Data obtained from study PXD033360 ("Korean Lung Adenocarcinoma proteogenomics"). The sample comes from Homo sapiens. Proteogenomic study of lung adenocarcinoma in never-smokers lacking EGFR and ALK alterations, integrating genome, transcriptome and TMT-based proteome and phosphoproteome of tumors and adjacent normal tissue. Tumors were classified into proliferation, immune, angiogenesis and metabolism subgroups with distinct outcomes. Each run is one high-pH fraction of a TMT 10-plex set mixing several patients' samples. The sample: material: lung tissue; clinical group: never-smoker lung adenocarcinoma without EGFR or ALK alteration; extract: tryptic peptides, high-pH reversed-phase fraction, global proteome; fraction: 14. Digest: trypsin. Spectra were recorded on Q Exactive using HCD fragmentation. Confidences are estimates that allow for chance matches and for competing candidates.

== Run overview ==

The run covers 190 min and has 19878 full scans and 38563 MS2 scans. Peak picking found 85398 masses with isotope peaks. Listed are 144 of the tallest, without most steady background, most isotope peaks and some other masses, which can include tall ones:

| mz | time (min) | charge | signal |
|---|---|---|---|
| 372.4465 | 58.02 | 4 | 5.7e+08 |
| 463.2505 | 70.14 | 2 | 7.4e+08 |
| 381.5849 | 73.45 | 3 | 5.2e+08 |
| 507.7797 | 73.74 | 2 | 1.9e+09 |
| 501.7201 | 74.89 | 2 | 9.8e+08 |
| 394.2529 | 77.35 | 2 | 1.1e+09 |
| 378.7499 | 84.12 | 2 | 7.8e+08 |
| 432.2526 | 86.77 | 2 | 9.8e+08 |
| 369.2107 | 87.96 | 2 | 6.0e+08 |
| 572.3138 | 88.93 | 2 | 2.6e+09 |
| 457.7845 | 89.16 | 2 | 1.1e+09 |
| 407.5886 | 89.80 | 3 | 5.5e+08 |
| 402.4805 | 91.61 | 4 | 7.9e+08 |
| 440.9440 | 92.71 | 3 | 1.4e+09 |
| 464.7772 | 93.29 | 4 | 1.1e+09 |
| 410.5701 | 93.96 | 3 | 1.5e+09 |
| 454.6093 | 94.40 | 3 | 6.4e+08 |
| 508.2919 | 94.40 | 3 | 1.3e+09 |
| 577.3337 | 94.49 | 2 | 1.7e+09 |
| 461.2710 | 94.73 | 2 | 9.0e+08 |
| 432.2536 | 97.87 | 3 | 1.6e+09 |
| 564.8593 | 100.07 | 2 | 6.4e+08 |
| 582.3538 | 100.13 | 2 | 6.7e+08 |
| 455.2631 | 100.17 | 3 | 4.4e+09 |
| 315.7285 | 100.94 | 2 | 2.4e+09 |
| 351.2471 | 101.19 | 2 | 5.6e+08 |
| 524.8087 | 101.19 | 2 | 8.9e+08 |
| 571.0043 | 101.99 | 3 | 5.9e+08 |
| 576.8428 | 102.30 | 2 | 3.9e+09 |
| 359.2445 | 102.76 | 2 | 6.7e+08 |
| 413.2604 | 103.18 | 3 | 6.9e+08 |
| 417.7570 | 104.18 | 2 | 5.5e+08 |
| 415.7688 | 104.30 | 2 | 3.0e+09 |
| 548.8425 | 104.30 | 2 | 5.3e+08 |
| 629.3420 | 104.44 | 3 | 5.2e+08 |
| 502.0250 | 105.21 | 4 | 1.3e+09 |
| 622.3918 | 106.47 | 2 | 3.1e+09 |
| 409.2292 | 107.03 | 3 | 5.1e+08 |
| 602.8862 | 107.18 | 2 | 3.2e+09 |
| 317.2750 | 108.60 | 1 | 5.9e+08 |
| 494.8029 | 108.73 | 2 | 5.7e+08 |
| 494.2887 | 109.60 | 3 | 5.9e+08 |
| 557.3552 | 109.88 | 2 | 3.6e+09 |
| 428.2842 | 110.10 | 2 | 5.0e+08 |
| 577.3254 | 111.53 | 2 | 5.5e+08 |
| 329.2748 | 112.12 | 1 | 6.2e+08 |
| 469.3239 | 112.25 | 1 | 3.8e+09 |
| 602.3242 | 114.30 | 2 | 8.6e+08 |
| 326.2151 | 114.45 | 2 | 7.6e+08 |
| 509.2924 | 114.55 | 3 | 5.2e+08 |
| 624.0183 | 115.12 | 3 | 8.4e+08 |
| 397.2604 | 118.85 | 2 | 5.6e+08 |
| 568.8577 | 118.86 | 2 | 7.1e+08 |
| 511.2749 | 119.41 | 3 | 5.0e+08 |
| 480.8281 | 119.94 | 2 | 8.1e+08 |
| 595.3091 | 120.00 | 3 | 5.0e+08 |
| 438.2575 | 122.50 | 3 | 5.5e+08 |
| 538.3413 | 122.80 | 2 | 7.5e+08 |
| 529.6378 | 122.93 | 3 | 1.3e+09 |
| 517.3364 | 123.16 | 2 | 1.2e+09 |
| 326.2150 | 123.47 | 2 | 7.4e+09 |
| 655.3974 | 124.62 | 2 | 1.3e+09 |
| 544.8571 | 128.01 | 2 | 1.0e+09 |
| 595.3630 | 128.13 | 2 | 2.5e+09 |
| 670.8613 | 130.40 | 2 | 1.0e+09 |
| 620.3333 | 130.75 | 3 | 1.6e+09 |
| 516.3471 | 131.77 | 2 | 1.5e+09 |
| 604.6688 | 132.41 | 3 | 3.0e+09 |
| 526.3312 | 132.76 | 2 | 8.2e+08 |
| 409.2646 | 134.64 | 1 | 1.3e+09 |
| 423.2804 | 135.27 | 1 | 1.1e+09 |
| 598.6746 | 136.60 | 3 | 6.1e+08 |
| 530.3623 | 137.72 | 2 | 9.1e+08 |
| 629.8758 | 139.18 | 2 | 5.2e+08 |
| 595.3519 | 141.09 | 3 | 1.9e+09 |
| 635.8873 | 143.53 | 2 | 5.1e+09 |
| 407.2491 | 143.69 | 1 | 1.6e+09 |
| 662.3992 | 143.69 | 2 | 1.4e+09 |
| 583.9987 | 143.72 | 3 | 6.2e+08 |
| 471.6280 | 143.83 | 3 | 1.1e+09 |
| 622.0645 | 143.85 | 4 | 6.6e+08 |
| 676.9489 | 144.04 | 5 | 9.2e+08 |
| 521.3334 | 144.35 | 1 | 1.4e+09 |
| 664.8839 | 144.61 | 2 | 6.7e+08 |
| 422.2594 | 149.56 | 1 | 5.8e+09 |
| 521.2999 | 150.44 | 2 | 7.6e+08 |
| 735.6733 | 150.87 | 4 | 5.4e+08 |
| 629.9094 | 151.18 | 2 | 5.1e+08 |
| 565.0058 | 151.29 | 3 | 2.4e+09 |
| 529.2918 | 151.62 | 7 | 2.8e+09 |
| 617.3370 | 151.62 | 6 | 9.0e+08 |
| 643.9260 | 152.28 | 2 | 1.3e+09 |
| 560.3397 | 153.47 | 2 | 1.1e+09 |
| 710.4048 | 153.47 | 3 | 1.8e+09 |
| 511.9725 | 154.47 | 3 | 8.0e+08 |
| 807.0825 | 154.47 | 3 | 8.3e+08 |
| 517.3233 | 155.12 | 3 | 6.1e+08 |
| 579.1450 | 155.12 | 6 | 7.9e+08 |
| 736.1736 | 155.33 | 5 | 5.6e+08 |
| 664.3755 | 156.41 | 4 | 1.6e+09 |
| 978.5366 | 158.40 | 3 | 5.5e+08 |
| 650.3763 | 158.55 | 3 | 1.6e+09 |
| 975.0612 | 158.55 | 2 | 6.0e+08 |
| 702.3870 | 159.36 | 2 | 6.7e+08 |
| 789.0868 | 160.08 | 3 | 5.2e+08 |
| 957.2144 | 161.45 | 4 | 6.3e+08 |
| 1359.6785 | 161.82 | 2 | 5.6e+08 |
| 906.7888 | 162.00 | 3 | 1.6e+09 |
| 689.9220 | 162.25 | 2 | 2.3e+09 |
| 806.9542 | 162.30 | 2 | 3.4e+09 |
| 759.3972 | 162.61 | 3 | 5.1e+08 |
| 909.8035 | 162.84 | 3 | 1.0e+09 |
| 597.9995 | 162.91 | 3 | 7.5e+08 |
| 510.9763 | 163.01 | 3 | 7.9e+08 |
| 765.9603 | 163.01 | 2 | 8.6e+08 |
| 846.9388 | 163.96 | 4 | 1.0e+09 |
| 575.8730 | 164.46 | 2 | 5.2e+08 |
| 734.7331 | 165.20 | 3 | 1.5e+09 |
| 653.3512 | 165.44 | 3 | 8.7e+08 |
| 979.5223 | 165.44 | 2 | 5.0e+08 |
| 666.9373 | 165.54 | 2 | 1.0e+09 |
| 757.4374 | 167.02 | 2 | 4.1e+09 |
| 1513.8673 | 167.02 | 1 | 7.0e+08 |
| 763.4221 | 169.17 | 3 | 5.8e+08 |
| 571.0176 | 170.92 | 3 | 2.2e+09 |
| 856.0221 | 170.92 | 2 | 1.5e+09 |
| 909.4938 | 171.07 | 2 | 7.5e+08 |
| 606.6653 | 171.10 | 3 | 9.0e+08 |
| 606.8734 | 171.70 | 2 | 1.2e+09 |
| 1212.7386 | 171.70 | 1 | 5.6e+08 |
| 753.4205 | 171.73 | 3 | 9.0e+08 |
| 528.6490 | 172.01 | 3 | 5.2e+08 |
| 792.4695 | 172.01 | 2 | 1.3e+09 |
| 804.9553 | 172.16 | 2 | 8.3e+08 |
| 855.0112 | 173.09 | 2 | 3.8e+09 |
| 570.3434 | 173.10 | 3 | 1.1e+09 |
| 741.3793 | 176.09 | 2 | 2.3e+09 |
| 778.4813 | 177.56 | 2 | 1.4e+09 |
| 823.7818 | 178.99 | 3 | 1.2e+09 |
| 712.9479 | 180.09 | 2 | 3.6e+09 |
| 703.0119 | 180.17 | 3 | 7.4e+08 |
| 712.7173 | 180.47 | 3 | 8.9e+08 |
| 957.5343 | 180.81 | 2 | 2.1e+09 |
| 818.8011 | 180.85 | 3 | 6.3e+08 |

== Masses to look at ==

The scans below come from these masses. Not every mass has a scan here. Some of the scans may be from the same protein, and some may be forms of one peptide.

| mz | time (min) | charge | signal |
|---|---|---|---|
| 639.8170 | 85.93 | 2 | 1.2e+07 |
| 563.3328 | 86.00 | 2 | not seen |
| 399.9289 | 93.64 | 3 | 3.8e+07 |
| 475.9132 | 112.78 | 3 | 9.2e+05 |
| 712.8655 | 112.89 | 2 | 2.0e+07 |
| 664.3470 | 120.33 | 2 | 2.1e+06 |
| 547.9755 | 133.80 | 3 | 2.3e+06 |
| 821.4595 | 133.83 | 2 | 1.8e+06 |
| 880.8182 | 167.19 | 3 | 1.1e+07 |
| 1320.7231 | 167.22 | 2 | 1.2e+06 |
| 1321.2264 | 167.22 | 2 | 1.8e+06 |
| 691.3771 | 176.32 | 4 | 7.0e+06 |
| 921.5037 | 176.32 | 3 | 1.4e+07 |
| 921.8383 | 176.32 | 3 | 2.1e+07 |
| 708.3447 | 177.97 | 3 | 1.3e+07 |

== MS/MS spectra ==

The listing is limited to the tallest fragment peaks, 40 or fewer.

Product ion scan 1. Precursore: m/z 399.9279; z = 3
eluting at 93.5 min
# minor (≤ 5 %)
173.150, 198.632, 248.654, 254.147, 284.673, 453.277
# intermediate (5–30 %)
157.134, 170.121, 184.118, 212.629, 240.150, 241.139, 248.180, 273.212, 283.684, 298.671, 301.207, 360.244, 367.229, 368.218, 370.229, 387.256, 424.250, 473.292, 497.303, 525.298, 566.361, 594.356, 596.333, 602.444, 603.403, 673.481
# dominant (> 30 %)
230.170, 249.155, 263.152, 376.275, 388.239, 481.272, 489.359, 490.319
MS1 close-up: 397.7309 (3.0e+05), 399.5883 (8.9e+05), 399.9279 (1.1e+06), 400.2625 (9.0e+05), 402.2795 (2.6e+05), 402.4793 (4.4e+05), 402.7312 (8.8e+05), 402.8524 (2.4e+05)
Matches:
1) [TMT6plex]-ASHALIK[TMT6plex]	0.99
From: Unconventional myosin-Ib (MYO1B, O43795)
Peak annotations: 376.275: y1 | 489.359: y2 | 602.444: y3 | 673.481: y4 | 301.207: b1 | 388.239: b2 | 525.298: b3 | 263.152: b3++ | 596.333: b4 | 298.671: b4++ | 370.229: b2-H2O | 254.147: b3-H2O++ | 273.212: a1 | 360.244: a2 | 497.303: a3 | 230.170: intact tag

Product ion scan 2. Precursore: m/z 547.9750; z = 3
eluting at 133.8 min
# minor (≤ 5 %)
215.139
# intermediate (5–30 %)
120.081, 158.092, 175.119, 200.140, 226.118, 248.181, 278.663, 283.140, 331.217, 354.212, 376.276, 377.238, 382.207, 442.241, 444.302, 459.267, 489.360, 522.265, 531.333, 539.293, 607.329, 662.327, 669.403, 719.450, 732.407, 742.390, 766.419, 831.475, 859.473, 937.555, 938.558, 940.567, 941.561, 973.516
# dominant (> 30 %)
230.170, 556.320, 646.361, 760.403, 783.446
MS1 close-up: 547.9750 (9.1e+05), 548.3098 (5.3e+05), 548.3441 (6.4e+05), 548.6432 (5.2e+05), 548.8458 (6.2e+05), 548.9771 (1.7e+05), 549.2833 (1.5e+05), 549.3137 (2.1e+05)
Matches:
1) [TMT6plex]-TLSDNVNLPQGVR	0.99
From: Serine/threonine-protein kinase DCLK1 (DCLK1, O15075)
Peak annotations: 175.119: y1 | 459.267: y4 | 556.320: y5 | 278.663: y5++ | 669.403: y6 | 783.446: y7 | 331.217: b1 | 444.302: b2 | 531.333: b3 | 646.361: b4 | 760.403: b5 | 859.473: b6 | 973.516: b7 | 158.092: y1-NH3 | 442.241: y4-NH3 | 539.293: y5-NH3 | 766.419: y7-NH3 | 742.390: b5-H2O | 732.407: a5 | 831.475: a6 | 226.118: internal-PQ | 283.140: internal-PQG | 382.207: internal-PQGV | 230.170: intact tag

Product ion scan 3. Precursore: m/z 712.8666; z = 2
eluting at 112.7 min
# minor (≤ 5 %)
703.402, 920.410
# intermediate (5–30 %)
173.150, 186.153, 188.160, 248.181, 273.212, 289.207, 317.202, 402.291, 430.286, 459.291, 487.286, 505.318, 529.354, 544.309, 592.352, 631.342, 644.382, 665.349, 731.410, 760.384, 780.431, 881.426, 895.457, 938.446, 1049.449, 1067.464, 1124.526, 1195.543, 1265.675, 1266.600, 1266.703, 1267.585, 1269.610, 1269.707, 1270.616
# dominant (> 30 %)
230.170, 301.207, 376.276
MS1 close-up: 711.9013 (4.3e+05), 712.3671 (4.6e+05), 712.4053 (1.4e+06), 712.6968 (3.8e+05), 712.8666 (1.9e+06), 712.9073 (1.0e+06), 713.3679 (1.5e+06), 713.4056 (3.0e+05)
Matches:
1) [TMT6plex]-AWGSEC[Carbamidomethyl]EK[TMT6plex]	0.99
From: Latent-transforming growth factor beta-binding protein 2 (LTBP2, Q14767)
Peak annotations: 376.276: y1 | 505.318: y2 | 665.349: y3 | 881.426: y5 | 938.446: y6 | 1124.526: y7 | 301.207: b1 | 487.286: b2 | 544.309: b3 | 631.342: b4 | 760.384: b5 | 920.410: b6 | 1049.449: b7 | 273.212: a1 | 459.291: a2 | 230.170: intact tag

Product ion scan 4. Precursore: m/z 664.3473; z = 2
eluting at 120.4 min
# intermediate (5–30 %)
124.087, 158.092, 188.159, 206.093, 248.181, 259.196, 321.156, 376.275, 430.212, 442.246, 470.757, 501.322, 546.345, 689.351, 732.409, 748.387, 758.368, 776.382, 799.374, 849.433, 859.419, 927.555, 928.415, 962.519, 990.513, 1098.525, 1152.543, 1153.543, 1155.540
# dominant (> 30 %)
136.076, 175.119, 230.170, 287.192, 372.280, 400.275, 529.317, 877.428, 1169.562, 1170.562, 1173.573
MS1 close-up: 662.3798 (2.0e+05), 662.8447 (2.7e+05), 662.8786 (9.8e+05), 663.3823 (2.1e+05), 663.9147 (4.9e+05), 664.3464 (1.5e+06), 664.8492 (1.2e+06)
Matches:
1) [TMT6plex]-GLEC[Carbamidomethyl]STLYR	0.99
From: Phosphatidylinositol 3-kinase regulatory subunit alpha (PIK3R1, P27986)
Peak annotations: 175.119: y1 | 799.374: y6 | 928.415: y7 | 287.192: b1 | 400.275: b2 | 529.317: b3 | 689.351: b4 | 776.382: b5 | 877.428: b6 | 990.513: b7 | 158.092: y1-NH3 | 321.156: y2-NH3 | 758.368: b5-H2O | 859.419: b6-H2O | 259.196: a1 | 372.280: a2 | 501.322: a3 | 748.387: a5 | 849.433: a6 | 962.519: a7 | 136.076: immonium Y | 230.170: intact tag

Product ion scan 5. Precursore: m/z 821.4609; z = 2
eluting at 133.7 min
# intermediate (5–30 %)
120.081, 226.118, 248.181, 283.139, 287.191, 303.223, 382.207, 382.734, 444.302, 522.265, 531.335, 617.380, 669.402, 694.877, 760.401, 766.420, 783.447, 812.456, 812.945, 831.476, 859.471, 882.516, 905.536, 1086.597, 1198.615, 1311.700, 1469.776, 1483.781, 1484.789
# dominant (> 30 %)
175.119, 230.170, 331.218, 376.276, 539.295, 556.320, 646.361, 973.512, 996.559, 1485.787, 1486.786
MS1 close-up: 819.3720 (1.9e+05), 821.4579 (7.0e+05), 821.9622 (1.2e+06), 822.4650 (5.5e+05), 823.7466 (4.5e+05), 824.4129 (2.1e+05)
The same neutral mass as scan 2, at another charge and at about the same time. The peaks in common include scan 2's b4, b5, b6, b7, y1, y5, y6 and y7.
Matches:
1) [TMT6plex]-TLSDNVNLPQGVR	0.99
From: Serine/threonine-protein kinase DCLK1 (DCLK1, O15075)
Peak annotations: 175.119: y1 | 556.320: y5 | 669.402: y6 | 783.447: y7 | 882.516: y8 | 996.559: y9 | 1198.615: y11 | 331.218: b1 | 444.302: b2 | 531.335: b3 | 646.361: b4 | 760.401: b5 | 859.471: b6 | 973.512: b7 | 1086.597: b8 | 1311.700: b10 | 539.295: y5-NH3 | 766.420: y7-NH3 | 303.223: a1 | 831.476: a6 | 812.456: p-H2O++ | 812.945: p-NH3++ | 226.118: internal-PQ | 283.139: internal-PQG | 382.207: internal-PQGV | 230.170: intact tag

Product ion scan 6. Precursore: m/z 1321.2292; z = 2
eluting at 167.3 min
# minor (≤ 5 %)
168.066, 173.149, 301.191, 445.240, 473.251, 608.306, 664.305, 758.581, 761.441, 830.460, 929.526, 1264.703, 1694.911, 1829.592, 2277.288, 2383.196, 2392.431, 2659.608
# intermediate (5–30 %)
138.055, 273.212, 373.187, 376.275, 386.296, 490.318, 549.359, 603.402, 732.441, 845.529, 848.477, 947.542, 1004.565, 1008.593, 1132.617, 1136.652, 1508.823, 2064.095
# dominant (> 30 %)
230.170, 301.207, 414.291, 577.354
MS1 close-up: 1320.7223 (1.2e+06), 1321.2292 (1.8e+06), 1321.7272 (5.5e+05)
Matches:
1) [TMT6plex]-ALYPSSVGQPFQGAYLEINK[TMT6plex] with an M+1 precursor	0.99
From: Unconventional myosin-Ib (MYO1B, O43795)
Peak annotations: 376.275: y1 | 490.318: y2 | 603.402: y3 | 732.441: y4 | 845.529: y5 | 1008.593: y6 | 1136.652: y8 | 1264.703: y9 | 1508.823: y11 | 2064.095: y17 | 301.207: b1 | 414.291: b2 | 577.354: b3 | 761.441: b5 | 848.477: b6 | 947.542: b7 | 1004.565: b8 | 1132.617: b9 | 830.460: b6-H2O | 929.526: b7-H2O | 273.212: a1 | 386.296: a2 | 549.359: a3 | 373.187: internal-QPF | 664.305: internal-PFQGAY | 230.170: intact tag

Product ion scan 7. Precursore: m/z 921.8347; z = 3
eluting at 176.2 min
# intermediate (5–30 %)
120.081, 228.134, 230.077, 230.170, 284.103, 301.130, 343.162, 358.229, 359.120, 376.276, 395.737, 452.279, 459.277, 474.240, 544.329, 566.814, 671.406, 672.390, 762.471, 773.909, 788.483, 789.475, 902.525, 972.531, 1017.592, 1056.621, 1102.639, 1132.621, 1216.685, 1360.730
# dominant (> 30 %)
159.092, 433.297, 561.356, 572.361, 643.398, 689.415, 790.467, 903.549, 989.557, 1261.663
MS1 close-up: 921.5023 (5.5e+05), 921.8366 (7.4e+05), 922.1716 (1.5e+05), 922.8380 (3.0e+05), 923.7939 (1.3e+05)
Matches:
1) [TMT6plex]-GATLAFLNDEVWNLSNVQQGK[TMT6plex] with an M+1 precursor	0.99
From: Quinone oxidoreductase-like protein 1 (CRYZL1, O95825)
Peak annotations: 376.276: y1 | 433.297: y2 | 561.356: y3 | 689.415: y4 | 788.483: y5 | 902.525: y6 | 989.557: y7 | 1102.639: y8 | 1216.685: y9 | 358.229: b2 | 459.277: b3 | 572.361: b4 | 643.398: b5 | 790.467: b6 | 903.549: b7 | 1017.592: b8 | 1132.621: b9 | 1261.663: b10 | 1360.730: b11 | 544.329: y3-NH3 | 671.406: y4-H2O | 672.390: y4-NH3 | 972.531: y7-NH3 | 762.471: a6 | 228.134: internal-LN | 230.077: internal-ND | 301.130: internal-WN | 343.162: internal-LND | 359.120: internal-NDE | 120.081: immonium F | 159.092: immonium W | 230.170: intact tag

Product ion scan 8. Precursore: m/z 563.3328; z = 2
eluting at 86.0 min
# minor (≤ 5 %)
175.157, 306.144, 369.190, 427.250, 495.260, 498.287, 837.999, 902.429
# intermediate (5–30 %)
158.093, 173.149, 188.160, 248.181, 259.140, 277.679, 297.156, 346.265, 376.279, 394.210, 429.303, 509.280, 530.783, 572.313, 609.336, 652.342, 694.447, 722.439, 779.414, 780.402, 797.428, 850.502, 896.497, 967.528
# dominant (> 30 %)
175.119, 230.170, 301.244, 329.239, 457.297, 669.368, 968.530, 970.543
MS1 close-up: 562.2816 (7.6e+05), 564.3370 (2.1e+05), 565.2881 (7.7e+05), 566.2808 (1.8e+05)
Matches:
1) [TMT6plex]-VQPPAQTR	0.99
From: Latent-transforming growth factor beta-binding protein 2 (LTBP2, Q14767)
Peak annotations: 175.119: y1 | 572.313: y5 | 669.368: y6 | 797.428: y7 | 329.239: b1 | 457.297: b2 | 722.439: b5 | 850.502: b6 | 158.093: y1-NH3 | 259.140: y2-NH3 | 652.342: y6-NH3 | 779.414: y7-H2O | 780.402: y7-NH3 | 301.244: a1 | 429.303: a2 | 694.447: a5 | 297.156: internal-PAQ | 394.210: internal-QPPA | 495.260: internal-PPAQT | 230.170: intact tag

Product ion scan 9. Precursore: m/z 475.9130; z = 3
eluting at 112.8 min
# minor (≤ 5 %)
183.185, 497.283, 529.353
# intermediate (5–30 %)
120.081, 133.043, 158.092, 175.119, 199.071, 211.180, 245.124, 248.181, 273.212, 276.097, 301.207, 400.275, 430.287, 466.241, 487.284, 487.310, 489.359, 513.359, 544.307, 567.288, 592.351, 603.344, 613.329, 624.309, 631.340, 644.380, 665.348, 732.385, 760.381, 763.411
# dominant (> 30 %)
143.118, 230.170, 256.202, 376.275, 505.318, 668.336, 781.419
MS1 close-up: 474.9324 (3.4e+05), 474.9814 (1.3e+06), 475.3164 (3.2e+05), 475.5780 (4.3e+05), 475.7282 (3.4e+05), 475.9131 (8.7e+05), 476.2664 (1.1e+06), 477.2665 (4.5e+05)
Matches:
1) [TMT6plex]-AWGSEC[Carbamidomethyl]EK[TMT6plex] with an M+1 precursor	0.99
From: Latent-transforming growth factor beta-binding protein 2 (LTBP2, Q14767)
Peak annotations: 376.275: y1 | 505.318: y2 | 665.348: y3 | 301.207: b1 | 487.284: b2 | 544.307: b3 | 631.340: b4 | 760.381: b5 | 487.310: y2-H2O | 613.329: b4-H2O | 273.212: a1 | 603.344: a4 | 732.385: a5 | 133.043: immonium C(cam) | 230.170: intact tag

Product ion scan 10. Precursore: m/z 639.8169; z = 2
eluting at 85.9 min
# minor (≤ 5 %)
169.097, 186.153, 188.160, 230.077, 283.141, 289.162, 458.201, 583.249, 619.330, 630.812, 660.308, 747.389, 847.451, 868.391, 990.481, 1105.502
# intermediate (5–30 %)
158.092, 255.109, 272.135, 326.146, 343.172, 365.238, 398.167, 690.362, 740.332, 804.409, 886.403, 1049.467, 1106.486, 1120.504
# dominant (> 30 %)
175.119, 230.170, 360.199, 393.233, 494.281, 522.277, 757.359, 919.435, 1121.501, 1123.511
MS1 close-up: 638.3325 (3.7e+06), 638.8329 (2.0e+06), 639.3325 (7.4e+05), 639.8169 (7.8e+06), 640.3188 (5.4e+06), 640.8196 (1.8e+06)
Matches:
1) [TMT6plex]-YEPAGGDANR	0.99
From: Latent-transforming growth factor beta-binding protein 2 (LTBP2, Q14767)
Peak annotations: 175.119: y1 | 289.162: y2 | 360.199: y3 | 660.308: y7 | 757.359: y8 | 886.403: y9 | 393.233: b1 | 522.277: b2 | 619.330: b3 | 690.362: b4 | 747.389: b5 | 804.409: b6 | 919.435: b7 | 990.481: b8 | 158.092: y1-NH3 | 272.135: y2-NH3 | 343.172: y3-NH3 | 458.201: y4-NH3 | 740.332: y8-NH3 | 868.391: y9-H2O | 365.238: a1 | 494.281: a2 | 630.812: p-H2O++ | 169.097: internal-PA | 230.077: internal-GGD | 283.141: internal-PAGG | 398.167: internal-PAGGD | 230.170: intact tag

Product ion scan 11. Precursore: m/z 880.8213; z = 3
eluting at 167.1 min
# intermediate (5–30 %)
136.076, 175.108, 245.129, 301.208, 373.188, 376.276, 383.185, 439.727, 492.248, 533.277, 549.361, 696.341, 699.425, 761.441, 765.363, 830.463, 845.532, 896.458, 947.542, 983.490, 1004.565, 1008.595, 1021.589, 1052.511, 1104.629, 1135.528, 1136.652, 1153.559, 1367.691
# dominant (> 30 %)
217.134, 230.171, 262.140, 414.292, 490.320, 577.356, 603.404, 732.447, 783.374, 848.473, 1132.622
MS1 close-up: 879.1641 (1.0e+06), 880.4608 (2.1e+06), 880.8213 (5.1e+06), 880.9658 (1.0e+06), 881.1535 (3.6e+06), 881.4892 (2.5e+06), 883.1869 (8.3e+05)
Matches:
1) [TMT6plex]-ALYPSSVGQPFQGAYLEINK[TMT6plex]	0.99
From: Unconventional myosin-Ib (MYO1B, O43795)
Peak annotations: 376.276: y1 | 490.320: y2 | 603.404: y3 | 732.447: y4 | 845.532: y5 | 1008.595: y6 | 1136.652: y8 | 301.208: b1 | 414.292: b2 | 577.356: b3 | 761.441: b5 | 848.473: b6 | 947.542: b7 | 1004.565: b8 | 1132.622: b9 | 830.463: b6-H2O | 549.361: a3 | 1104.629: a9 | 217.134: internal-PF-CO | 245.129: internal-PF | 373.188: internal-QPF | 136.076: immonium Y | 230.171: intact tag

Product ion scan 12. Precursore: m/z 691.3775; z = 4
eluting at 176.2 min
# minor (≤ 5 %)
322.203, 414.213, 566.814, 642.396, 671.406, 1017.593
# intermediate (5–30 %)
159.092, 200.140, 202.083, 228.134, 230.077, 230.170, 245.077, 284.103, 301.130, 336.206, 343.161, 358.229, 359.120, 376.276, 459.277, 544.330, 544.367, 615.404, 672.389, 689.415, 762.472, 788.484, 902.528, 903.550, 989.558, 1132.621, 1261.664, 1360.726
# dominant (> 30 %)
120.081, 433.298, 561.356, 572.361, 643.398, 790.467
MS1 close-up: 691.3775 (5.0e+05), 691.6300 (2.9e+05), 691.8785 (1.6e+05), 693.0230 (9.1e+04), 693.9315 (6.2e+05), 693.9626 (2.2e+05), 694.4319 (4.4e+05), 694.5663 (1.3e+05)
Matches:
1) [TMT6plex]-GATLAFLNDEVWNLSNVQQGK[TMT6plex]	0.99
From: Quinone oxidoreductase-like protein 1 (CRYZL1, O95825)
Peak annotations: 376.276: y1 | 433.298: y2 | 561.356: y3 | 689.415: y4 | 788.484: y5 | 902.528: y6 | 989.558: y7 | 358.229: b2 | 459.277: b3 | 572.361: b4 | 643.398: b5 | 790.467: b6 | 903.550: b7 | 1017.593: b8 | 1132.621: b9 | 1261.664: b10 | 1360.726: b11 | 544.330: y3-NH3 | 671.406: y4-H2O | 672.389: y4-NH3 | 544.367: a4 | 615.404: a5 | 762.472: a6 | 200.140: internal-LN-CO | 202.083: internal-SN | 228.134: internal-LN | 230.077: internal-ND | 245.077: internal-DE | 301.130: internal-WN | 343.161: internal-LND | 359.120: internal-NDE | 414.213: internal-WNL | 120.081: immonium F | 159.092: immonium W | 230.170: intact tag

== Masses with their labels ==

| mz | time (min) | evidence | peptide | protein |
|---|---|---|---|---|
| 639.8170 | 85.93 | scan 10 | [TMT6plex]-YEPAGGDANR | LTBP2 |
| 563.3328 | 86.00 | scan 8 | [TMT6plex]-VQPPAQTR | LTBP2 |
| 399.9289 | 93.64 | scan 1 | [TMT6plex]-ASHALIK[TMT6plex] | MYO1B |
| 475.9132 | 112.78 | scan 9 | [TMT6plex]-AWGSEC[Carbamidomethyl]EK[TMT6plex] with an M+1 precursor | LTBP2 |
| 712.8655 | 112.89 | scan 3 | [TMT6plex]-AWGSEC[Carbamidomethyl]EK[TMT6plex] | LTBP2 |
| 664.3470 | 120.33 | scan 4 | [TMT6plex]-GLEC[Carbamidomethyl]STLYR | PIK3R1 |
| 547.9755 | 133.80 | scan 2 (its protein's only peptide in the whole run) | [TMT6plex]-TLSDNVNLPQGVR | DCLK1 (rests on one peptide) |
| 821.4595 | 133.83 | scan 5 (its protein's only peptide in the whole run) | [TMT6plex]-TLSDNVNLPQGVR | DCLK1 (rests on one peptide) |
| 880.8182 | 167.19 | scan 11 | [TMT6plex]-ALYPSSVGQPFQGAYLEINK[TMT6plex] | MYO1B |
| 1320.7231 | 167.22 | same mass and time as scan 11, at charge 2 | [TMT6plex]-ALYPSSVGQPFQGAYLEINK[TMT6plex] | MYO1B |
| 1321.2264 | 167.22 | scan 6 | [TMT6plex]-ALYPSSVGQPFQGAYLEINK[TMT6plex] with an M+1 precursor | MYO1B |
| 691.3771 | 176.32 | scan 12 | [TMT6plex]-GATLAFLNDEVWNLSNVQQGK[TMT6plex] | CRYZL1 |
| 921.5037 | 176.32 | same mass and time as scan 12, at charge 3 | [TMT6plex]-GATLAFLNDEVWNLSNVQQGK[TMT6plex] | CRYZL1 |
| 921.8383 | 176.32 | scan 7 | [TMT6plex]-GATLAFLNDEVWNLSNVQQGK[TMT6plex] with an M+1 precursor | CRYZL1 |
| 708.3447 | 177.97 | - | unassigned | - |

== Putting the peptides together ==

- Scans 1, 6 and 11: 2 peptides of Unconventional myosin-Ib (MYO1B, O43795). These scans cover residues 545-551 and 953-972 of its 1136 residues.
- Scans 3, 8, 9 and 10: 3 peptides of Latent-transforming growth factor beta-binding protein 2 (LTBP2, Q14767). These scans cover residues 43-52, 115-122 and 704-711 of its 1821 residues.